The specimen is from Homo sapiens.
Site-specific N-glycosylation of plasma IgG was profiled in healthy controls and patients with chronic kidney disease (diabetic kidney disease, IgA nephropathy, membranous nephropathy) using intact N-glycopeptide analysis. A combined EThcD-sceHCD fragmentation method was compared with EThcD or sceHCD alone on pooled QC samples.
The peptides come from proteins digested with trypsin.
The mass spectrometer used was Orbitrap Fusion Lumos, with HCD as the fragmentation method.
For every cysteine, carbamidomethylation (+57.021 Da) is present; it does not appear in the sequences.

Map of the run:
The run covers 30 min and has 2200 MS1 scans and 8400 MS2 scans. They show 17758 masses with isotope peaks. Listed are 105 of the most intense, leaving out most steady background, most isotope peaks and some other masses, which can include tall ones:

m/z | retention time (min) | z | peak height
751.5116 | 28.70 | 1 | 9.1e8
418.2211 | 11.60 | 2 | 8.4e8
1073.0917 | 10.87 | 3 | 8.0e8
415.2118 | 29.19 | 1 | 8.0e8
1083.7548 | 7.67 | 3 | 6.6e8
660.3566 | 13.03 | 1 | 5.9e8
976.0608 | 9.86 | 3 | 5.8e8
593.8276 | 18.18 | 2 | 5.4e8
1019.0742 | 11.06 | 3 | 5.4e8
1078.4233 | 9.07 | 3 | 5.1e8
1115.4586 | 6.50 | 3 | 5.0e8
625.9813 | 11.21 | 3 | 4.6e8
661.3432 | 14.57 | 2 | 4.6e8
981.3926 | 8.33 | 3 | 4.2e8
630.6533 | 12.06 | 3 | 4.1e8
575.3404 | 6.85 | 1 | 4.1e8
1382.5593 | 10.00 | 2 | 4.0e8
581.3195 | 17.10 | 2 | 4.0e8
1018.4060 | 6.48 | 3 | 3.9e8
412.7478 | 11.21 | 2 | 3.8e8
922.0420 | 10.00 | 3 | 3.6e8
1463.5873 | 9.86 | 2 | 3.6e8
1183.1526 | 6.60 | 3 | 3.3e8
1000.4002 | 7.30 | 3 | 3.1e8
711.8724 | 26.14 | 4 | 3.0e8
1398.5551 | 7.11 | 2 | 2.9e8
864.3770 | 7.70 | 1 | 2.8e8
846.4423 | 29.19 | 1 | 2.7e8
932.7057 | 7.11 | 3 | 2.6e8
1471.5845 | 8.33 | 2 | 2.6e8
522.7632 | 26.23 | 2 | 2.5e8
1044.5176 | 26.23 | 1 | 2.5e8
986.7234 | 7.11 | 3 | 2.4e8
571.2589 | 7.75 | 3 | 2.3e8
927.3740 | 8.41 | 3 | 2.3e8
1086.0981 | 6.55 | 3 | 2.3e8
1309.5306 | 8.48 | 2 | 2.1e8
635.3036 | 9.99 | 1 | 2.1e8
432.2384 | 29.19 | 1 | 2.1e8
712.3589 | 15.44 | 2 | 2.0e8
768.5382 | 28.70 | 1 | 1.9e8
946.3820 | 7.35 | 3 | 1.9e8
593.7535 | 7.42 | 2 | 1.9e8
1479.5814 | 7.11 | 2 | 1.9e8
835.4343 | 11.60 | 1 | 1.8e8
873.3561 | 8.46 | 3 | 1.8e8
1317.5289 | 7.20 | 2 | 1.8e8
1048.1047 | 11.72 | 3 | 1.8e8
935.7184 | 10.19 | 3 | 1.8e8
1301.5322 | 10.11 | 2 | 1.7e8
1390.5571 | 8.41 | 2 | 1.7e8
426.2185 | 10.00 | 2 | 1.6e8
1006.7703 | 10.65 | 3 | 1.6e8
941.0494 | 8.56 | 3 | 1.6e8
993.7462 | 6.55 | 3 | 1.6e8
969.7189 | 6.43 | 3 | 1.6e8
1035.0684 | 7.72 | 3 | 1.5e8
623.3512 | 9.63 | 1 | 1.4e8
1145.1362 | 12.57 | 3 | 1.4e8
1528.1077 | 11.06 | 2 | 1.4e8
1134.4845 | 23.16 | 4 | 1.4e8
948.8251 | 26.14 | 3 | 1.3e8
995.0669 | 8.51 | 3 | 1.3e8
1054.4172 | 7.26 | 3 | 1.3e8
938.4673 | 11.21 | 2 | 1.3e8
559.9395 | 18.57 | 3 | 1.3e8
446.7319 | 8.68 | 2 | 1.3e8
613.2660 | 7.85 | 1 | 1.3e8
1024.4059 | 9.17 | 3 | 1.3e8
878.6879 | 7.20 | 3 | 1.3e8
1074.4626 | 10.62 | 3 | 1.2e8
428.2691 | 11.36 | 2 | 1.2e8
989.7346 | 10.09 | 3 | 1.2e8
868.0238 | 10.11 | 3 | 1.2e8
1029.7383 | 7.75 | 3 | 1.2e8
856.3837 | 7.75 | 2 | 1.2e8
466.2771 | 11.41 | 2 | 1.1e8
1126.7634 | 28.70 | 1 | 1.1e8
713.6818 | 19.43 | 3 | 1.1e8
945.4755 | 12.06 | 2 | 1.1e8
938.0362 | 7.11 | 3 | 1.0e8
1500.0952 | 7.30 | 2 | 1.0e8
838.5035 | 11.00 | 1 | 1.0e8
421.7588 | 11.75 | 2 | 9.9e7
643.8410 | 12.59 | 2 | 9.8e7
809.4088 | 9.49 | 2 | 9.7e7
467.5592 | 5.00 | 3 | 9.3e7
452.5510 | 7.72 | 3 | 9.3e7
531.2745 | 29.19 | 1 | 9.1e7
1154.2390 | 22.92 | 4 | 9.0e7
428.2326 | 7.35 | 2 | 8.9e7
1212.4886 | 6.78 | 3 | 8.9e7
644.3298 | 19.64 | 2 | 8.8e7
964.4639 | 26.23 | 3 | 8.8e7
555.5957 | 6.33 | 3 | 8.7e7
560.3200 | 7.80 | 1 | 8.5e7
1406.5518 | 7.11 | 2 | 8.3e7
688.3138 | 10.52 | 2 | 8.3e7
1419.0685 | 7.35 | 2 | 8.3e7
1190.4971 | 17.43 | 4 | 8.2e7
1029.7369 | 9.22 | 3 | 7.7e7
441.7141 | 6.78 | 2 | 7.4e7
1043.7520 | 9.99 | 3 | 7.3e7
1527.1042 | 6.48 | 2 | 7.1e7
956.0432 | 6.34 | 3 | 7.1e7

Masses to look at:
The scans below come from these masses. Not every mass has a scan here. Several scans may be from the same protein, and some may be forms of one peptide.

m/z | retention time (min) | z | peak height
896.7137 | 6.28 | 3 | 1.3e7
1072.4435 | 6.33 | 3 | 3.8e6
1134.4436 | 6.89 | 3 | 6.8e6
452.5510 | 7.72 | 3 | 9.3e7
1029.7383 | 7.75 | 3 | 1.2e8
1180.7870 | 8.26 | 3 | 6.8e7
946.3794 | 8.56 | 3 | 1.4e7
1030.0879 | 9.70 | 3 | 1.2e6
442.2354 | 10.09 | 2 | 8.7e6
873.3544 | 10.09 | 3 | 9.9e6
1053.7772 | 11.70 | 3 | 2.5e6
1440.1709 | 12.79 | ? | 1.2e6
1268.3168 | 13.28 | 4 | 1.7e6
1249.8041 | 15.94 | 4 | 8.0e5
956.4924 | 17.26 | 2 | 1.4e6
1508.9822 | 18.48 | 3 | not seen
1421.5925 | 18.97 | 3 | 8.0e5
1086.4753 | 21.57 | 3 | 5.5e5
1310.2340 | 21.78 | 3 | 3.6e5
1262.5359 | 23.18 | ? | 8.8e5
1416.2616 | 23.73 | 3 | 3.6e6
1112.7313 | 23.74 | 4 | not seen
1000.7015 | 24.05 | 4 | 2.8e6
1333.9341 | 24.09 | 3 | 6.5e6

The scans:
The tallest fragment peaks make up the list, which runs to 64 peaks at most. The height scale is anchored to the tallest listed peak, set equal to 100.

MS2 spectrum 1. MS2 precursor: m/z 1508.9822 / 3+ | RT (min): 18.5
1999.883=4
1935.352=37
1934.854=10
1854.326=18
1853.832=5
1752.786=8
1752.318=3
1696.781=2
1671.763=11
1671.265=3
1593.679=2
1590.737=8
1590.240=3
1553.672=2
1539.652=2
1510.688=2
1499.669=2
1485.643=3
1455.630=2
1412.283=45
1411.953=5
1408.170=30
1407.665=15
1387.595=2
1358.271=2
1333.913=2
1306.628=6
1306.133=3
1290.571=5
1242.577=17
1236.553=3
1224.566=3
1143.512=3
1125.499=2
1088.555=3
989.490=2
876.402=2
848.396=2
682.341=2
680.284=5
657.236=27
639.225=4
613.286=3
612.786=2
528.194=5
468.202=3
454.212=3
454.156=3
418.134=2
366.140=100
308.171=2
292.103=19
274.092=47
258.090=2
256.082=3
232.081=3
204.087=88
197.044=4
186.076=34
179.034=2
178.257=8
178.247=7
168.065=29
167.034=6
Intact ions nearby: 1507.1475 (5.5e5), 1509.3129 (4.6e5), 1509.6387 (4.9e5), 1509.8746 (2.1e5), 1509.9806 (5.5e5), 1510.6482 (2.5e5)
Identified fragments:
* 308.171 = b3
* 468.202 = b4
* 680.284 = b6
* 876.402 = b8
* 989.490 = b9
* 1088.555 = b10
* 1853.832 = b18
* 1224.566 = b24-NH3^2+
* 168.065 = HexNAc-2H2O
* 186.076 = HexNAc-H2O
* 204.087 = HexNAc
* 274.092 = NeuAc-H2O
* 292.103 = NeuAc
* 366.140 = HexHexNAc
* 528.194 = Hex2HexNAc
* 657.236 = HexHexNAcNeuAc
* 1306.133 = Y0^2+
* 1407.665 = Y1^2+
* 1590.240 = Y3^2+
* 1671.265 = Y4^2+
* 258.090 = internal CP
* 1306.628 = Y0^2+ iso1
* 1408.170 = Y1^2+ iso1
* 1590.737 = Y3^2+ iso1
Leading candidate: LGHCPDPVLVNGEFSSSGPVN[Glycan:HexNAc4Hex5NeuAc1]VSDK
Match probability: 90%
From: C4b-binding protein beta chain (C4BPB, P20851)

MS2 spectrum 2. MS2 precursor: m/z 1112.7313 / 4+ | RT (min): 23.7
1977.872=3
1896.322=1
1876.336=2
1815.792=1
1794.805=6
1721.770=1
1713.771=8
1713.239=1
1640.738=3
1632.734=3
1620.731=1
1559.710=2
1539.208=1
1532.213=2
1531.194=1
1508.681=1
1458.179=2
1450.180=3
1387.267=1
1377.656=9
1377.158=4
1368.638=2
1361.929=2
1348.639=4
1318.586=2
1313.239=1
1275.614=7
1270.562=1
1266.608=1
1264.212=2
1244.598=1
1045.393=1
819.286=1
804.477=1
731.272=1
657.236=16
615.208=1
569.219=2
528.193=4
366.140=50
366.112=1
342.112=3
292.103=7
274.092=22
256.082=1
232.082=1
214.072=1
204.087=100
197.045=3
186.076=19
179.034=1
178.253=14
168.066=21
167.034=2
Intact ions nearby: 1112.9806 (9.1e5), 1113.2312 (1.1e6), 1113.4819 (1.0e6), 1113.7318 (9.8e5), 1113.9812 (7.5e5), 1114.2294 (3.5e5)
Identified fragments:
* 342.112 = y2
* 615.208 = y5
* 1045.393 = y9
* 1977.872 = y18
* 804.477 = b8
* 168.066 = HexNAc-2H2O
* 186.076 = HexNAc-H2O
* 204.087 = HexNAc
* 274.092 = NeuAc-H2O
* 292.103 = NeuAc
* 366.140 = HexHexNAc
* 528.193 = Hex2HexNAc
* 657.236 = HexHexNAcNeuAc
* 1275.614 = Y1^2+
* 1348.639 = Y1+Fuc^2+
* 1377.158 = Y2^2+
* 1450.180 = Y2+Fuc^2+
* 1458.179 = Y3^2+
* 1539.208 = Y4^2+
* 1377.656 = Y2^2+ iso1
Leading candidate: LAGKPTHVN[Glycan:HexNAc5Hex4Fuc1NeuAc1]VSVVMAEVDGTCY
Match probability: 90%
From: Isoform 1 of Immunoglobulin heavy constant alpha 1 (IGHA1, P01876-1)

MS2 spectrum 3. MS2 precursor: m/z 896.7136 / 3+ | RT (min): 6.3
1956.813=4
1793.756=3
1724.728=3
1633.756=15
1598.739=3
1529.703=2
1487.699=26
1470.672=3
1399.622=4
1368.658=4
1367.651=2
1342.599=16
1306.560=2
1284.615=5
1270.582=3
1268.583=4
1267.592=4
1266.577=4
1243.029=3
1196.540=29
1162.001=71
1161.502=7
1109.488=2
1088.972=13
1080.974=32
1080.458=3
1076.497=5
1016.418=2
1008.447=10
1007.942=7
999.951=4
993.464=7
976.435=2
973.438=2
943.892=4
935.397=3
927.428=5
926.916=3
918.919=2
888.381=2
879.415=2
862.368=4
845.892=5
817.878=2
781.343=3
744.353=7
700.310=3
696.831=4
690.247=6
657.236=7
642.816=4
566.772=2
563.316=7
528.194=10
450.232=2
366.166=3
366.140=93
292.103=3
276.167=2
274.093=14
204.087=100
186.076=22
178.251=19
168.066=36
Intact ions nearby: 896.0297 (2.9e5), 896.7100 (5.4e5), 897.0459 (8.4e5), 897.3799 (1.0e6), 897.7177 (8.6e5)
Identified fragments:
* 276.167 = y2
* 450.232 = y4
* 563.316 = y5
* 879.415 = y8
* 993.464 = y9
* 976.435 = y9-NH3
* 168.066 = HexNAc-2H2O
* 186.076 = HexNAc-H2O
* 204.087 = HexNAc
* 366.140 = HexHexNAc
* 528.194 = Hex2HexNAc
* 642.816 = Y0^2+
* 744.353 = Y1^2+
* 845.892 = Y2^2+
* 918.919 = Y2+Fuc^2+
* 926.916 = Y3^2+
* 1007.942 = Y4^2+
* 1088.972 = Y5^2+
* 1284.615 = Y0
* 1487.699 = Y1
* 1633.756 = Y1+Fuc
* 1008.447 = Y4^2+ iso1
Leading candidate: YKNNSDISSTR, glycosylated (about 1404 Da of glycan, composition uncertain)
Match probability: 90%
From: Immunoglobulin heavy constant mu (IGHM, P01871)

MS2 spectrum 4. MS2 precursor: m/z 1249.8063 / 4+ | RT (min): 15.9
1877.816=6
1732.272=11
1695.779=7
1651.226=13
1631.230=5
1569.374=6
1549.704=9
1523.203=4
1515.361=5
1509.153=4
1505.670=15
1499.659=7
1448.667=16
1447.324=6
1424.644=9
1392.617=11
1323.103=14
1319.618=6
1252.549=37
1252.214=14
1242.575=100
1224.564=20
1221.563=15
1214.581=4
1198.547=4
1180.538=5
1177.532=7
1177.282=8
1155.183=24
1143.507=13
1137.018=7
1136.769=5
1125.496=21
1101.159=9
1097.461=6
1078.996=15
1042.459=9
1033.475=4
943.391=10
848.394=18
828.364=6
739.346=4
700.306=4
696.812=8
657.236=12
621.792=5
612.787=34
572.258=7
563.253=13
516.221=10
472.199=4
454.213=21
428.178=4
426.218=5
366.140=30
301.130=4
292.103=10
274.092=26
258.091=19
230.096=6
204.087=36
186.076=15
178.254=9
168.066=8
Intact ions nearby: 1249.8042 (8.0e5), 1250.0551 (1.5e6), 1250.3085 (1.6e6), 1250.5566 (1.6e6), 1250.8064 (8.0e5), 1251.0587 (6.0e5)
Identified fragments: no assignments
Leading candidate: none found

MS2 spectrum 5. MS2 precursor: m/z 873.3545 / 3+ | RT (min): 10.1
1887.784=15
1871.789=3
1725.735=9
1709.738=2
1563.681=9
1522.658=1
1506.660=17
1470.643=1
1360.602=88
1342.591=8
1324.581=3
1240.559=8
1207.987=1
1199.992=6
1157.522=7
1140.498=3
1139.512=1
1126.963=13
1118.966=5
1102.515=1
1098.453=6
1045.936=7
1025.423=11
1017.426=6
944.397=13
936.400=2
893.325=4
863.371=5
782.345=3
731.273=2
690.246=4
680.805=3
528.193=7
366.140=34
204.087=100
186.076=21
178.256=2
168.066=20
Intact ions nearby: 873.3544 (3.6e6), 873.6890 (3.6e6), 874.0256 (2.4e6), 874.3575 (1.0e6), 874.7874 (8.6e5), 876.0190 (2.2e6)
Identified fragments: no assignments
Leading candidate: no reliable match

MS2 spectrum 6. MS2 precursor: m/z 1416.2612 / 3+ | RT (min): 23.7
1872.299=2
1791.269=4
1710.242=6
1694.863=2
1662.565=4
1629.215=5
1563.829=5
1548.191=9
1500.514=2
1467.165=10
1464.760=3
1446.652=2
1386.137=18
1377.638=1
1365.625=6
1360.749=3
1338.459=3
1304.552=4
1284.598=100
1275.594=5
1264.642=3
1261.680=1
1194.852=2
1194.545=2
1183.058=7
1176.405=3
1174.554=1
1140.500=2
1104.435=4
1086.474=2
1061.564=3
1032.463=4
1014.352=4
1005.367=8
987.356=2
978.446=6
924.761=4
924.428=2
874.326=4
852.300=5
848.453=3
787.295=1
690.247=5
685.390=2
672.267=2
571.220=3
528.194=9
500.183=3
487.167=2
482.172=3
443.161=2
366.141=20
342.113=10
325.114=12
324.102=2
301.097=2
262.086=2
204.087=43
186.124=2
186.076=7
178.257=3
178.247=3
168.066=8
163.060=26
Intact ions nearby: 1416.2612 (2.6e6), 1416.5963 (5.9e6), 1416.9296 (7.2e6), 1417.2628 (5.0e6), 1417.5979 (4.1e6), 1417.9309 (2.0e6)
Identified fragments:
* 342.113 = y2
* 443.161 = y3
* 500.183 = y4
* 571.220 = y5
* 672.267 = y6
* 787.295 = y7
* 874.326 = y8
* 1005.367 = y9
* 1104.435 = y10
* 1304.552 = y12
* 685.390 = b7
* 848.453 = b8
* 1061.564 = b10
* 1261.680 = b12
* 1360.749 = b13
* 324.102 = y2-H2O
* 482.172 = y4-H2O
* 987.356 = y9-H2O
* 168.066 = HexNAc-2H2O
* 186.076 = HexNAc-H2O
* 204.087 = HexNAc
* 366.141 = HexHexNAc
* 528.194 = Hex2HexNAc
* 924.428 = Y2^3+
* 978.446 = Y3^3+
* 1032.463 = Y4^3+
* 1086.474 = Y5^3+
* 1183.058 = Y0^2+
* 1284.598 = Y1^2+
* 1386.137 = Y2^2+
* 1467.165 = Y3^2+
* 1548.191 = Y4^2+
* 1629.215 = Y5^2+
* 186.124 = internal GK
* 262.086 = internal TC
* 924.761 = Y2^3+ iso1
Leading candidate: STGKPTLYNVSLVMSDTAGTCY plus an N-glycan near 1882 Da; its composition is open
Match probability: 90%
From: Immunoglobulin mu heavy chain (P0DOX6)

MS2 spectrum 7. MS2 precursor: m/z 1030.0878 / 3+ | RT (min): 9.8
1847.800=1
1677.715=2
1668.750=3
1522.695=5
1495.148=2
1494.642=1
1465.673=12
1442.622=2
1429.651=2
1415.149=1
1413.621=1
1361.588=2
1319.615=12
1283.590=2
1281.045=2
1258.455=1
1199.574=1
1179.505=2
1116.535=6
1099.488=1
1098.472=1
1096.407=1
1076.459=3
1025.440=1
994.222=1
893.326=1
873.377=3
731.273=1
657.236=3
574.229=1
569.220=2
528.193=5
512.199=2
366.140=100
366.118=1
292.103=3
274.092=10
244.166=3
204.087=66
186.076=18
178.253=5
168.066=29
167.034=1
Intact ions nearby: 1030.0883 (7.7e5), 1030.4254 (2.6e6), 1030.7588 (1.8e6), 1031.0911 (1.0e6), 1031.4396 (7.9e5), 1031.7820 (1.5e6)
Identified fragments:
* 244.166 = y2
* 574.229 = b5
* 873.377 = b8
* 168.066 = HexNAc-2H2O
* 186.076 = HexNAc-H2O
* 204.087 = HexNAc
* 366.140 = HexHexNAc
* 512.199 = HexHexNAcFuc
* 528.193 = Hex2HexNAc
* 1116.535 = Y0
* 1319.615 = Y1
* 1465.673 = Y1+Fuc
* 1522.695 = Y2
* 1668.750 = Y2+Fuc
Leading candidate: NECGILADPK, glycosylated (about 1972 Da of glycan, composition uncertain)
Match probability: 90%
From: IgGFc-binding protein (FCGBP, Q9Y6R7)

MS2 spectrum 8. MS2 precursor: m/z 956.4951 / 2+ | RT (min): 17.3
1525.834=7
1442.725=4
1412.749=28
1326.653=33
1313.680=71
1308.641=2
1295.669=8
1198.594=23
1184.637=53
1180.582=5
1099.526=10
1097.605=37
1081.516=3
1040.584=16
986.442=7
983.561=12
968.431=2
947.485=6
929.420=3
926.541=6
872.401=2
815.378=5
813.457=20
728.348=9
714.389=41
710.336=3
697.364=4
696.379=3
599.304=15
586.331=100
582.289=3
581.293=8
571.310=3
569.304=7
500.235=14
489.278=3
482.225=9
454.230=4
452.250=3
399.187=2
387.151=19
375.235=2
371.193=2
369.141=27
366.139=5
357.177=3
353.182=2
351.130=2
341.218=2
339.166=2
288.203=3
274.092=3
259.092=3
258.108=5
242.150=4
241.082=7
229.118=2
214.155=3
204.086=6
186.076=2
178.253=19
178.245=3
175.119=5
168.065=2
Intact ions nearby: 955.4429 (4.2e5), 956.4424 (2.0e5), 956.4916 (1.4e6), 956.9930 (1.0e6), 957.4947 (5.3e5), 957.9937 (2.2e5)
Identified fragments: no assignments
Leading candidate: unassigned

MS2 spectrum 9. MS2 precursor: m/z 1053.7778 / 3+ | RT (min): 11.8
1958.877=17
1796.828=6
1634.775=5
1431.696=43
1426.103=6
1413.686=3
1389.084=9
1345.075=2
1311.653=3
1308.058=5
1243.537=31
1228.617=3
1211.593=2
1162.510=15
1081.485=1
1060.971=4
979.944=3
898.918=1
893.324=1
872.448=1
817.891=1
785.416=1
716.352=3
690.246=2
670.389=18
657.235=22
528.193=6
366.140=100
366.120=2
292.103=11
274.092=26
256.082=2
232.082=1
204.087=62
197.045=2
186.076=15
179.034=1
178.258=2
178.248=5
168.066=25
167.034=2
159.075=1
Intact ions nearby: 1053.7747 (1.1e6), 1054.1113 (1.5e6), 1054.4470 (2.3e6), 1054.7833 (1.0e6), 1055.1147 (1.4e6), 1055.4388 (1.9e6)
Identified fragments:
* 670.389 = y6
* 785.416 = y7
* 872.448 = y8
* 168.066 = HexNAc-2H2O
* 186.076 = HexNAc-H2O
* 204.087 = HexNAc
* 366.140 = HexHexNAc
* 528.193 = Hex2HexNAc
* 716.352 = Y1^2+
* 817.891 = Y2^2+
* 898.918 = Y3^2+
* 979.944 = Y4^2+
* 1060.971 = Y5^2+
* 1228.617 = Y0
* 1431.696 = Y1
* 1634.775 = Y2
* 1796.828 = Y3
* 1958.877 = Y4
Leading candidate: ENISDPTSPLR with an N-glycan of about 1931 Da, composition not settled
Match probability: 90%
From: Immunoglobulin J chain (JCHAIN, P01591)

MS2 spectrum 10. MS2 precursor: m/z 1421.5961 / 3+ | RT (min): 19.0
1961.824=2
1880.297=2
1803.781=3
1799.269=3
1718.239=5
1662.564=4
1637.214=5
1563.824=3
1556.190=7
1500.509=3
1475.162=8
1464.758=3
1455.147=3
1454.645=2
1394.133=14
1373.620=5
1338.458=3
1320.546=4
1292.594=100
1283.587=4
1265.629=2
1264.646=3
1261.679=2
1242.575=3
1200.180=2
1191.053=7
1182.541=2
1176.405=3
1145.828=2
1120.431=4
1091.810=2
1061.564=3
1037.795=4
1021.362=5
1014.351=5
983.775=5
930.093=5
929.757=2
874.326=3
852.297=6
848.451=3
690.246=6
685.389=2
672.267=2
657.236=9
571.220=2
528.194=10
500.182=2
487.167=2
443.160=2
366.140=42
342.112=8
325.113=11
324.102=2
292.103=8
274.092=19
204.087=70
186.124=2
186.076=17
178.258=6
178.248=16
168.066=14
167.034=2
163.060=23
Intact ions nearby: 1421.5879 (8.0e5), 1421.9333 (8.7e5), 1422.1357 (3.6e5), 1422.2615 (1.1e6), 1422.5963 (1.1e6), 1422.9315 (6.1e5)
Identified fragments:
* 342.112 = y2
* 443.160 = y3
* 500.182 = y4
* 571.220 = y5
* 672.267 = y6
* 874.326 = y8
* 1021.362 = y9
* 1120.431 = y10
* 1320.546 = y12
* 685.389 = b7
* 848.451 = b8
* 1061.564 = b10
* 1261.679 = b12
* 324.102 = y2-H2O
* 168.066 = HexNAc-2H2O
* 186.076 = HexNAc-H2O
* 204.087 = HexNAc
* 274.092 = NeuAc-H2O
* 292.103 = NeuAc
* 366.140 = HexHexNAc
* 528.194 = Hex2HexNAc
* 657.236 = HexHexNAcNeuAc
* 929.757 = Y2^3+
* 983.775 = Y3^3+
* 1037.795 = Y4^3+
* 1091.810 = Y5^3+
* 1191.053 = Y0^2+
* 1292.594 = Y1^2+
* 1394.133 = Y2^2+
* 1475.162 = Y3^2+
* 1556.190 = Y4^2+
* 1637.214 = Y5^2+
* 186.124 = internal GK
* 930.093 = Y2^3+ iso1
Leading candidate: STGKPTLYNVSLVM[Oxidation]SDTAGTCY with an N-glycan of about 1882 Da, composition not settled
Match probability: 90%
From: Immunoglobulin mu heavy chain (P0DOX6)

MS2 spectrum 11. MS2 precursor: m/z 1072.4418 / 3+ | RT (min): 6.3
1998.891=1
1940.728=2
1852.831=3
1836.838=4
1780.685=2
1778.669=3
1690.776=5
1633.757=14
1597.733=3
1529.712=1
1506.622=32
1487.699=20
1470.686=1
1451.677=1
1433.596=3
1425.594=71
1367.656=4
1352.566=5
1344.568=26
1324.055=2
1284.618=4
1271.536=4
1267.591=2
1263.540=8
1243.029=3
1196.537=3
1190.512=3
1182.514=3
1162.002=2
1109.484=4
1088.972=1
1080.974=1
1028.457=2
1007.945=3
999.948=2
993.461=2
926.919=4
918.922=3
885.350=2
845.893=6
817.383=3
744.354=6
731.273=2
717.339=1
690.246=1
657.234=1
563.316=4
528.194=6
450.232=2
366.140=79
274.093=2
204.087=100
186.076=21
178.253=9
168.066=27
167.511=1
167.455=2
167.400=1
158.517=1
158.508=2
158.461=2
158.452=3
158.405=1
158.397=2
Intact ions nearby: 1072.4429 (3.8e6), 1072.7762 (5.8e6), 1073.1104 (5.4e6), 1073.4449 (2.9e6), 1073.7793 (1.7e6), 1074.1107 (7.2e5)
Identified fragments:
* 450.232 = y4
* 563.316 = y5
* 993.461 = y9
* 817.383 = b7-H2O
* 168.066 = HexNAc-2H2O
* 186.076 = HexNAc-H2O
* 204.087 = HexNAc
* 366.140 = HexHexNAc
* 528.194 = Hex2HexNAc
* 744.354 = Y1^2+
* 845.893 = Y2^2+
* 918.922 = Y2+Fuc^2+
* 926.919 = Y3^2+
* 1007.945 = Y4^2+
* 1088.972 = Y5^2+
* 1284.618 = Y0
* 1487.699 = Y1
* 1633.757 = Y1+Fuc
* 1690.776 = Y2
* 1836.838 = Y2+Fuc
* 1852.831 = Y3
Leading candidate: YKN[Glycan:HexNAc4Hex6Fuc1]NSDISSTR
Match probability: 90%
From: Immunoglobulin heavy constant mu (IGHM, P01871)

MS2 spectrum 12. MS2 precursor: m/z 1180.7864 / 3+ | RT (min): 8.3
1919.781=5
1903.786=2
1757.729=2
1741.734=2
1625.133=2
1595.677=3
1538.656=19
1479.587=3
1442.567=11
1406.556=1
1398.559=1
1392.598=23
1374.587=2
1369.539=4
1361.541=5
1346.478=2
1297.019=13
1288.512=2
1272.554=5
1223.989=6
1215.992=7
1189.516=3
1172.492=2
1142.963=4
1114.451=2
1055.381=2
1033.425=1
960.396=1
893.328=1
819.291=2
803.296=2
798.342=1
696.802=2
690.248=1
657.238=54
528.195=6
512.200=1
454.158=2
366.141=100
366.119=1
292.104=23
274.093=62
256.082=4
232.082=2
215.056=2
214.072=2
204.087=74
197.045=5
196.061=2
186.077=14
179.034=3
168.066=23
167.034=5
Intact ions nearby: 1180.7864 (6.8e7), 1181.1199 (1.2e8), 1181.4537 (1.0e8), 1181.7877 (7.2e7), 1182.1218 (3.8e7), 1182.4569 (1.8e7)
Identified fragments: no assignments
Leading candidate: unassigned

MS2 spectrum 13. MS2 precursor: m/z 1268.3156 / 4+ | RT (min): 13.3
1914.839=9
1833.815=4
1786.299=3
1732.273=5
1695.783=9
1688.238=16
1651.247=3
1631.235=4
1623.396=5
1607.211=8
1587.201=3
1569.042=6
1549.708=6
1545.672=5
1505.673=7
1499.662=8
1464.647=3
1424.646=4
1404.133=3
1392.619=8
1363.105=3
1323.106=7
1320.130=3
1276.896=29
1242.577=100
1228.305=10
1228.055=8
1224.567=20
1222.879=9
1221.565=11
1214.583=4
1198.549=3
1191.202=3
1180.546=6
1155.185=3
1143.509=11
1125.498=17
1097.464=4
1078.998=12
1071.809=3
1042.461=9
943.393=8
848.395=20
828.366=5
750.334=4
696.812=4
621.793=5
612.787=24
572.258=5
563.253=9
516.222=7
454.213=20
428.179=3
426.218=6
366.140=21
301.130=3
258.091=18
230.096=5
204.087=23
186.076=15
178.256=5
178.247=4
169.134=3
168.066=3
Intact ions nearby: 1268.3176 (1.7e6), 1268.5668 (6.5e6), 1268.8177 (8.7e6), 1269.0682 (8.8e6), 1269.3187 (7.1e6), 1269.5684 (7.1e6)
Identified fragments: no assignments
Leading candidate: none found

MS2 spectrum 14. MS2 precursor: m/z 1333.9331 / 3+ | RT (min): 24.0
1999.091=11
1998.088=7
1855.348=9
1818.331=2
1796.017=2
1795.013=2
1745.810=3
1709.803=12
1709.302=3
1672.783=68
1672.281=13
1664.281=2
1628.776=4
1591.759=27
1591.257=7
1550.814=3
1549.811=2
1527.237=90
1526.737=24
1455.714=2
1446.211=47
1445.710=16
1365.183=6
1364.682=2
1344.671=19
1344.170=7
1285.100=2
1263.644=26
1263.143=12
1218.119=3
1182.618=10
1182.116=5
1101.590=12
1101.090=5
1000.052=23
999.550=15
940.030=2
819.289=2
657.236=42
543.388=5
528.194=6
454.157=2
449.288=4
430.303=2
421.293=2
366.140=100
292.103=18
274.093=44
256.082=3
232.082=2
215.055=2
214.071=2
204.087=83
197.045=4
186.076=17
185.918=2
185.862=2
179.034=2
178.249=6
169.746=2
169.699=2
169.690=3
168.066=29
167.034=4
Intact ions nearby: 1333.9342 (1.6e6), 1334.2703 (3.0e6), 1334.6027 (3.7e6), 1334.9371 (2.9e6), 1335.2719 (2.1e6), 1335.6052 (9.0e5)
Identified fragments:
* 430.303 = y4
* 543.388 = y5
* 449.288 = b4
* 421.293 = a4
* 168.066 = HexNAc-2H2O
* 186.076 = HexNAc-H2O
* 204.087 = HexNAc
* 274.093 = NeuAc-H2O
* 292.103 = NeuAc
* 366.140 = HexHexNAc
* 528.194 = Hex2HexNAc
* 657.236 = HexHexNAcNeuAc
* 999.550 = Y1^2+
* 1101.090 = Y2^2+
* 1182.116 = Y3^2+
* 1263.143 = Y4^2+
* 1344.170 = Y5^2+
* 1795.013 = Y0
* 1998.088 = Y1
* 1000.052 = Y1^2+ iso1
* 1101.590 = Y2^2+ iso1
* 1182.618 = Y3^2+ iso1
* 1263.644 = Y4^2+ iso1
* 1344.671 = Y5^2+ iso1
* 1796.017 = Y0 iso1
* 1999.091 = Y1 iso1
Leading candidate: VVLHPN[Glycan:HexNAc4Hex5NeuAc2]YSQVDIGLIK
Match probability: 90%
From: Haptoglobin (HP, P00738)

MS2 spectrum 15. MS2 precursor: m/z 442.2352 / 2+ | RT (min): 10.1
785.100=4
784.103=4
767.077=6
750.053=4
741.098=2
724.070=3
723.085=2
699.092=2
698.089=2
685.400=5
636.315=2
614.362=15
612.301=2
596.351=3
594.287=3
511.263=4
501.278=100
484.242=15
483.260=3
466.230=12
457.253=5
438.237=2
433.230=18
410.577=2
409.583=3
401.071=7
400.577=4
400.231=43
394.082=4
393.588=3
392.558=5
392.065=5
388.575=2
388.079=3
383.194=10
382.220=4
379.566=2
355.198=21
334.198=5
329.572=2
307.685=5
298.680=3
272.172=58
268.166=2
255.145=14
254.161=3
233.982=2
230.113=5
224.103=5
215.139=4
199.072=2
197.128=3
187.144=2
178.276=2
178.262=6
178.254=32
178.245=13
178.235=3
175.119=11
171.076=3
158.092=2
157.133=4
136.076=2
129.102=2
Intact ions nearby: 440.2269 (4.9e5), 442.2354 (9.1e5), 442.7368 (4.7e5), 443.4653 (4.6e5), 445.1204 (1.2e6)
Identified fragments: no assignments
Leading candidate: no reliable match

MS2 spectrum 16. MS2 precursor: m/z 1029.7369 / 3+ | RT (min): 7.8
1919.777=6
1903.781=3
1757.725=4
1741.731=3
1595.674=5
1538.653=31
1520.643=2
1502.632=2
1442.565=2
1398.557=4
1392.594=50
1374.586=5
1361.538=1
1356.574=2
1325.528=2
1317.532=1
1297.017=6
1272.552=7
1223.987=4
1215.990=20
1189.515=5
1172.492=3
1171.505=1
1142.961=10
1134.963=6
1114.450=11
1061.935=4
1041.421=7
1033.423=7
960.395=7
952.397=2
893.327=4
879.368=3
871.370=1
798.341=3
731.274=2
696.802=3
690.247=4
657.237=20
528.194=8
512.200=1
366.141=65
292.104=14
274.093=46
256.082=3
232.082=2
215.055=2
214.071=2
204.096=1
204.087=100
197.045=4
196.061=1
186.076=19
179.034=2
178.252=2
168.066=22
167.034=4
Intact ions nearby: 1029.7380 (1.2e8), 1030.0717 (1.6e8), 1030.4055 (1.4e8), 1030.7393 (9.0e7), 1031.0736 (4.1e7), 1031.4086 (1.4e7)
Identified fragments: no assignments
Leading candidate: not identified

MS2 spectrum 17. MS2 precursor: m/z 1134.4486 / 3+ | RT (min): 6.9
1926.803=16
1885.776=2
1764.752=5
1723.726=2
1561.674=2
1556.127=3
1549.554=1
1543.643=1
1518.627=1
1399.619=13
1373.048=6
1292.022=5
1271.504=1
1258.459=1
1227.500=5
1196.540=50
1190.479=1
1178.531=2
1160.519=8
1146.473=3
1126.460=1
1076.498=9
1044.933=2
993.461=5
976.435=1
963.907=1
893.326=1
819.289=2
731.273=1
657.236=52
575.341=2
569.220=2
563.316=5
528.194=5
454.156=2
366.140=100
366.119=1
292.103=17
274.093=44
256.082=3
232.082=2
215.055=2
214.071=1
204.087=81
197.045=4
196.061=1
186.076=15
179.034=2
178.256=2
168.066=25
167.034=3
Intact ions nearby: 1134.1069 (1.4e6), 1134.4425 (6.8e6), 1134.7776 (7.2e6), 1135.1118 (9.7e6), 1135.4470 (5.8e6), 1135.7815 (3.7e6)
Identified fragments: no assignments
Leading candidate: no confident match

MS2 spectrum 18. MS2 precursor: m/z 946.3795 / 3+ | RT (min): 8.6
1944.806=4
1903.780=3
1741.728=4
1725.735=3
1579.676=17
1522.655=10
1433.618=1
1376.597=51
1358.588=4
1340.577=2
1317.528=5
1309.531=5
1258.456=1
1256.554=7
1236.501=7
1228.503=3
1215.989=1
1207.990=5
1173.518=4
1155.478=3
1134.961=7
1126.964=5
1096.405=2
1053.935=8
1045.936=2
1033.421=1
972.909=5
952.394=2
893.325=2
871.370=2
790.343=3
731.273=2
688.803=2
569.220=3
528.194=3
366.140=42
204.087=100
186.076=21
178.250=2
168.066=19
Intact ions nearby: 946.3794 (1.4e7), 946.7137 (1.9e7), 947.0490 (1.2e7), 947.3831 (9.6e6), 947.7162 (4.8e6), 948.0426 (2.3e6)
Identified fragments: no assignments
Leading candidate: not identified

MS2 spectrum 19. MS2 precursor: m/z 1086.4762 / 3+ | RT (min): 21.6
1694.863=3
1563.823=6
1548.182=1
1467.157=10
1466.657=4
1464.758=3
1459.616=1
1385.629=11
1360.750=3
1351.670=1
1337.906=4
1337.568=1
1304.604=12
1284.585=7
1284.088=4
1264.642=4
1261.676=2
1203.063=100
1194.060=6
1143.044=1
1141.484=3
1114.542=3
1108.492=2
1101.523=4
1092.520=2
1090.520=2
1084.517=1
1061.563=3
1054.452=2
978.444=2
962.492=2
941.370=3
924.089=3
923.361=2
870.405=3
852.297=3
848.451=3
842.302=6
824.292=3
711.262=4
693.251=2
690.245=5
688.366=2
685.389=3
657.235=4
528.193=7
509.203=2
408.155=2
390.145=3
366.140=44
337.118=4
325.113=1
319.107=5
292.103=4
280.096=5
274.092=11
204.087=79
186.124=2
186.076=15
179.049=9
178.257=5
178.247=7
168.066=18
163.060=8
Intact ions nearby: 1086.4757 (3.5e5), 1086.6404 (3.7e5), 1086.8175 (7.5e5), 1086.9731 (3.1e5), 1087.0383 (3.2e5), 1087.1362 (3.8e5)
Identified fragments:
* 685.389 = b7
* 848.451 = b8
* 962.492 = b9
* 1061.563 = b10
* 1261.676 = b12
* 1360.750 = b13
* 1092.520 = b21^2+
* 168.066 = HexNAc-2H2O
* 186.076 = HexNAc-H2O
* 204.087 = HexNAc
* 366.140 = HexHexNAc
* 528.193 = Hex2HexNAc
* 978.444 = Y3^3+
* 1284.585 = Y1^2+
* 1467.157 = Y3^2+
* 1548.182 = Y4^2+
* 186.124 = internal GK
* 319.107 = internal GTC
* 390.145 = internal AGTC
* 688.366 = internal PTLYNV
Leading candidate: STGKPTLYNVSLVMSDTAGTCY, glycosylated (about 892 Da of glycan, composition uncertain)
Match probability: 90%
From: Immunoglobulin mu heavy chain (P0DOX6)

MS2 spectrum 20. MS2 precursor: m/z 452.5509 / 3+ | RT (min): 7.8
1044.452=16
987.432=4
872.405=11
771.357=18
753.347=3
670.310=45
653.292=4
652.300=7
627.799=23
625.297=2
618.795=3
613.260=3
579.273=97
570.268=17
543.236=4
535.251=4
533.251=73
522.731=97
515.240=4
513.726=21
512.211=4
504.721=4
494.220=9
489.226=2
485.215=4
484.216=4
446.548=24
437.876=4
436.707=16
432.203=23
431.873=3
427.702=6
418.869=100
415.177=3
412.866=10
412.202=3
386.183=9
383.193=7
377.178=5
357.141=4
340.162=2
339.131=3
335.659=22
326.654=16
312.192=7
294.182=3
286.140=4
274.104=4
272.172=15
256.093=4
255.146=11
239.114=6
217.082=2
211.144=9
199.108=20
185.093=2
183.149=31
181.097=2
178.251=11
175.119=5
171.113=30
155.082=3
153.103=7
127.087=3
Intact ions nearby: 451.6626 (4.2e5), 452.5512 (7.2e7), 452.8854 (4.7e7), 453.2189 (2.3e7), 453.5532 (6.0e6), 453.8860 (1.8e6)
Identified fragments:
* 175.119 = y1
* 272.172 = y2
* 432.203 = y3
* 533.251 = y4
* 670.310 = y5
* 335.659 = y5^2+
* 771.357 = y6
* 386.183 = y6^2+
* 872.405 = y7
* 436.707 = y7^2+
* 987.432 = y8
* 494.220 = y8^2+
* 1044.452 = y9
* 522.731 = y9^2+
* 579.273 = y10^2+
* 627.799 = y11^2+
* 418.869 = y11^3+
* 199.108 = b2
* 312.192 = b3
* 412.202 = b8^2+
* 255.146 = y2-NH3
* 415.177 = y3-NH3
* 515.240 = y4-H2O
* 652.300 = y5-H2O
* 326.654 = y5-H2O^2+
* 753.347 = y6-H2O
* 377.178 = y6-H2O^2+
* 427.702 = y7-H2O^2+
* 485.215 = y8-H2O^2+
* 513.726 = y9-H2O^2+
* 570.268 = y10-H2O^2+
* 618.795 = y11-H2O^2+
* 181.097 = b2-H2O
* 294.182 = b3-H2O
* 171.113 = a2
* 446.548 = prec-H2O^3+
* 183.149 = internal PL-CO
* 211.144 = internal PL
* 217.082 = internal DT
* 239.114 = internal TH
* 256.093 = internal GDT-H2O
* 274.104 = internal GDT
* 286.140 = internal LGD
* 340.162 = internal TTH
* 383.193 = internal PLGD
Leading candidate: TPLGDTTHTCPR
Match probability: 99%
From: Immunoglobulin heavy constant gamma 3 (IGHG3, P01860)

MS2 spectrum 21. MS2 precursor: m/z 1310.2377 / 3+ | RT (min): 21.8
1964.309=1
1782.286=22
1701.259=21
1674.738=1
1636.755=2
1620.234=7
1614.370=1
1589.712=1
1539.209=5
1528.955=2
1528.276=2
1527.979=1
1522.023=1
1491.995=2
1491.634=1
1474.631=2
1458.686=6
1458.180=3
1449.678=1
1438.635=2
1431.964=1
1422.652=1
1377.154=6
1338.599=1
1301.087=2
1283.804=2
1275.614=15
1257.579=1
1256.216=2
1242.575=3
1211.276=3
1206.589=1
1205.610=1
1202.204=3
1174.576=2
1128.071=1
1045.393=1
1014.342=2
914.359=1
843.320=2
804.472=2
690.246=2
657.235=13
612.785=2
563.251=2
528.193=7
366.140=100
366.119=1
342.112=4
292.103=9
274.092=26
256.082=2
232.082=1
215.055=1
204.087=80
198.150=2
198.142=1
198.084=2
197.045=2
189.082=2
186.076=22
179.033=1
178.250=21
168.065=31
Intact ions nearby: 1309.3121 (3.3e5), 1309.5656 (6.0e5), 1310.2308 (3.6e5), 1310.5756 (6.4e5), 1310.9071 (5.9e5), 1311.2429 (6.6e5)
Identified fragments:
* 342.112 = y2
* 843.320 = y7
* 914.359 = y8
* 1045.393 = y9
* 804.472 = b8
* 168.065 = HexNAc-2H2O
* 186.076 = HexNAc-H2O
* 204.087 = HexNAc
* 366.140 = HexHexNAc
* 528.193 = Hex2HexNAc
* 1275.614 = Y1^2+
* 1377.154 = Y2^2+
* 1458.180 = Y3^2+
* 1539.209 = Y4^2+
* 1620.234 = Y5^2+
* 1458.686 = Y3^2+ iso1
Leading candidate: LAGKPTHVNVSVVMAEVDGTCY, glycosylated (about 1582 Da of glycan, composition uncertain)
Match probability: 90%
From: Isoform 1 of Immunoglobulin heavy constant alpha 1 (IGHA1, P01876-1)

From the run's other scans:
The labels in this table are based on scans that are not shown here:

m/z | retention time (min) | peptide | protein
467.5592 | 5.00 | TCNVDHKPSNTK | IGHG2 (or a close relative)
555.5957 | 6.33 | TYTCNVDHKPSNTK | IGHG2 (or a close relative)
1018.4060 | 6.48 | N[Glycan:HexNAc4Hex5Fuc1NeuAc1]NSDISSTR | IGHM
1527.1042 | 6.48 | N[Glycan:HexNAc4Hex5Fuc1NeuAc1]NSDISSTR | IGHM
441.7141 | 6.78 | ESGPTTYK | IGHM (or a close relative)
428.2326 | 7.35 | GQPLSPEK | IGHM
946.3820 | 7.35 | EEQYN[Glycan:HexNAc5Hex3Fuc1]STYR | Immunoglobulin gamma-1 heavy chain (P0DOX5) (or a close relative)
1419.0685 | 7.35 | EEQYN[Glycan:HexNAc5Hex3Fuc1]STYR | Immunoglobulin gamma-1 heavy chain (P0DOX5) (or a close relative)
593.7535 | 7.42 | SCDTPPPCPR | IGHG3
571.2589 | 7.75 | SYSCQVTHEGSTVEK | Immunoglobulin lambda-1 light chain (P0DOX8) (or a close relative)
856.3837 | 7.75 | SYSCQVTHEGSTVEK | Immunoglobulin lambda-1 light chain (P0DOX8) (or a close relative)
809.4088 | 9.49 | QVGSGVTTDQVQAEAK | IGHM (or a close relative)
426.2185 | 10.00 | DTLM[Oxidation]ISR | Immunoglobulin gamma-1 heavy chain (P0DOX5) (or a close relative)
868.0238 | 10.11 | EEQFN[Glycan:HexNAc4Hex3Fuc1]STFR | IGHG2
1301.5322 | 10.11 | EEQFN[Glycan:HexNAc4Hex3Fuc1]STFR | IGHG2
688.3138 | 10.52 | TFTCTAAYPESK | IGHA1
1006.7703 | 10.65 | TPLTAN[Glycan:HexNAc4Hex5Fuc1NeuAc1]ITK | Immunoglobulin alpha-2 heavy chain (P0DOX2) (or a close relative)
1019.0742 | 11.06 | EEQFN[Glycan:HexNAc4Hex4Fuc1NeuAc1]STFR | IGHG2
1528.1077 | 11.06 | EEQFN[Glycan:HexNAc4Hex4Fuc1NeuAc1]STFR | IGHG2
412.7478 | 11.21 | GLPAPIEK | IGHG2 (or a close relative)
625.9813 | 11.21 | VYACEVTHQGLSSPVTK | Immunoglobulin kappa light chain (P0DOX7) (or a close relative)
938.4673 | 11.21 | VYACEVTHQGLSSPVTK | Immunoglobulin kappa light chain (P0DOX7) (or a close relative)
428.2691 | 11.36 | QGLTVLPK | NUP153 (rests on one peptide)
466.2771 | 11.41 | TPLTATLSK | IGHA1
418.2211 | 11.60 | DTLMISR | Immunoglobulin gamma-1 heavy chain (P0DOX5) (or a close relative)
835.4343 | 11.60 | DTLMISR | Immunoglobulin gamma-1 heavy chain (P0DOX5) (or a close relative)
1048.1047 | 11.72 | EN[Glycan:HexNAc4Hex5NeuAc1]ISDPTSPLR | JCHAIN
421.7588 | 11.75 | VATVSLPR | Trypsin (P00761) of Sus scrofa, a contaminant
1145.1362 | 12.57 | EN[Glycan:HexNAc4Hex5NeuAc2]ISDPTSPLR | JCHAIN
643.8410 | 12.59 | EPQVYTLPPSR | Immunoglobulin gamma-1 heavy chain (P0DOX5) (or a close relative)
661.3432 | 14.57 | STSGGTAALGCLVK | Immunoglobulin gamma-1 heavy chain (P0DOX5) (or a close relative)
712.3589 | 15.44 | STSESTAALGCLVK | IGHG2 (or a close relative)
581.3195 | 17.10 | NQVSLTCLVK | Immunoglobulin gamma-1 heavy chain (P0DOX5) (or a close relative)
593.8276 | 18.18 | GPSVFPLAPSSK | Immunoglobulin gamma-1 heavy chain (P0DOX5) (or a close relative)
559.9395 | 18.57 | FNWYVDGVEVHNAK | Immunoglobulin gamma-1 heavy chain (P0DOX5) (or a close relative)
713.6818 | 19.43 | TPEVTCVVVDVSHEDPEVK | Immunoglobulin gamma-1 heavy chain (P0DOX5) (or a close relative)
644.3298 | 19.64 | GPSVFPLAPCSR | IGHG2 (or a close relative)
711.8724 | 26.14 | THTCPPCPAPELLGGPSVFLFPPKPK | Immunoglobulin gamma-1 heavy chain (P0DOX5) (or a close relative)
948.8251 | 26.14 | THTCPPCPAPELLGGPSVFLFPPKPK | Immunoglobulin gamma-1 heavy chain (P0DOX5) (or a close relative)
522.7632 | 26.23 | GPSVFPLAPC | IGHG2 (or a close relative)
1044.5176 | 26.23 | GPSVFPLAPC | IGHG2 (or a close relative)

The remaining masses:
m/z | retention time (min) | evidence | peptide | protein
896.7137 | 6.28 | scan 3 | YKNNSDISSTR with an N-glycan of about 1404 Da, composition not settled | IGHM
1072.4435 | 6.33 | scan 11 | YKN[Glycan:HexNAc4Hex6Fuc1]NSDISSTR | IGHM
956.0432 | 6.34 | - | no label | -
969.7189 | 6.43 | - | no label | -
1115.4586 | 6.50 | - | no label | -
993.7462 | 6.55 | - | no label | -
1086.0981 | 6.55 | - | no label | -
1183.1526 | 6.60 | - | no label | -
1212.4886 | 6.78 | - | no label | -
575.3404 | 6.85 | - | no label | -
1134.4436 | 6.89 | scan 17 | no label | -
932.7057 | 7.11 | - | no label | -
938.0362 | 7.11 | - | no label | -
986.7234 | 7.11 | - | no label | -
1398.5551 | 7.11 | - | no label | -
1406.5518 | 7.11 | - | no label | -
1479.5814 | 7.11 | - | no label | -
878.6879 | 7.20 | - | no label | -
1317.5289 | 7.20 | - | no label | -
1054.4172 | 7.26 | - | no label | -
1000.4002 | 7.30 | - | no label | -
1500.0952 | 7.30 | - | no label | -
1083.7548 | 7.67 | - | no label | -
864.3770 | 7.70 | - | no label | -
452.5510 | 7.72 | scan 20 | TPLGDTTHTCPR | IGHG3
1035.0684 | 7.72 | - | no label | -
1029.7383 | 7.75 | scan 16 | no label | -
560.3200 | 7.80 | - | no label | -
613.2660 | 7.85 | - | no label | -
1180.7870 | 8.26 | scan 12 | no label | -
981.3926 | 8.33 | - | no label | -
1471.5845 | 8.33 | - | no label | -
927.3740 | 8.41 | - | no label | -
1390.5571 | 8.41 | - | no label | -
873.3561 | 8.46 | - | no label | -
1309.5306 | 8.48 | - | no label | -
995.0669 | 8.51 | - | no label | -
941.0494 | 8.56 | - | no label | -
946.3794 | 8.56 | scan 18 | no label | -
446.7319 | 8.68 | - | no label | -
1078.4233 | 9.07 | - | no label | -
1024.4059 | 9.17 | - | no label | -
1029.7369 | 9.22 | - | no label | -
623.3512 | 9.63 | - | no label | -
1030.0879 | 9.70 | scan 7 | NECGILADPK carrying about 1972 Da of N-glycan of unsettled composition | FCGBP
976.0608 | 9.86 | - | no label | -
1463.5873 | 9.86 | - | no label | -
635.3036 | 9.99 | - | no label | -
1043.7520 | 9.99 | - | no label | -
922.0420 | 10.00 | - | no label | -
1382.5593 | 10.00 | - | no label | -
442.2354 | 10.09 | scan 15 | no label | -
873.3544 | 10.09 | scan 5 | no label | -
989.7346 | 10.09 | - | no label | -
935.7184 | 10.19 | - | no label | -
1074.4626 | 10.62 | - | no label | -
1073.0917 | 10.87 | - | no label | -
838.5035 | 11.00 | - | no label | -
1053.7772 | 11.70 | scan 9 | ENISDPTSPLR carrying about 1931 Da of N-glycan of unsettled composition | JCHAIN
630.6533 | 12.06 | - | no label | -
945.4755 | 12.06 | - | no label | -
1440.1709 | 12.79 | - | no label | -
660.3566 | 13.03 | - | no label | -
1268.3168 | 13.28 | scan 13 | no label | -
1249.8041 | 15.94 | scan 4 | no label | -
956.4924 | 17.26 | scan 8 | no label | -
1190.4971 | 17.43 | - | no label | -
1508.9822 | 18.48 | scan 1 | LGHCPDPVLVNGEFSSSGPVN[Glycan:HexNAc4Hex5NeuAc1]VSDK | C4BPB
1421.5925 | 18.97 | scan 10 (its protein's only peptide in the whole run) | STGKPTLYNVSLVM[Oxidation]SDTAGTCY plus an N-glycan near 1882 Da; its composition is open | Immunoglobulin mu heavy chain (P0DOX6) (rests on one peptide)
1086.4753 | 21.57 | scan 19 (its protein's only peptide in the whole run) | STGKPTLYNVSLVMSDTAGTCY plus an N-glycan near 892 Da; its composition is open | Immunoglobulin mu heavy chain (P0DOX6) (rests on one peptide)
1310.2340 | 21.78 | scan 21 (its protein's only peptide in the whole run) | LAGKPTHVNVSVVMAEVDGTCY plus an N-glycan near 1582 Da; its composition is open | IGHA1 (rests on one peptide)
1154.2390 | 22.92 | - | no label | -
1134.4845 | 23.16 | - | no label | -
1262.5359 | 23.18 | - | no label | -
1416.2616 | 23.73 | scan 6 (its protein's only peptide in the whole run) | STGKPTLYNVSLVMSDTAGTCY with an N-glycan of about 1882 Da, composition not settled | Immunoglobulin mu heavy chain (P0DOX6) (rests on one peptide)
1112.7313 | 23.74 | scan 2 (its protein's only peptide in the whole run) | LAGKPTHVN[Glycan:HexNAc5Hex4Fuc1NeuAc1]VSVVMAEVDGTCY | IGHA1 (rests on one peptide)
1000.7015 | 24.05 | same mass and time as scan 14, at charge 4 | VVLHPN[Glycan:HexNAc4Hex5NeuAc2]YSQVDIGLIK | HP
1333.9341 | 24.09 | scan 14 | VVLHPN[Glycan:HexNAc4Hex5NeuAc2]YSQVDIGLIK | HP
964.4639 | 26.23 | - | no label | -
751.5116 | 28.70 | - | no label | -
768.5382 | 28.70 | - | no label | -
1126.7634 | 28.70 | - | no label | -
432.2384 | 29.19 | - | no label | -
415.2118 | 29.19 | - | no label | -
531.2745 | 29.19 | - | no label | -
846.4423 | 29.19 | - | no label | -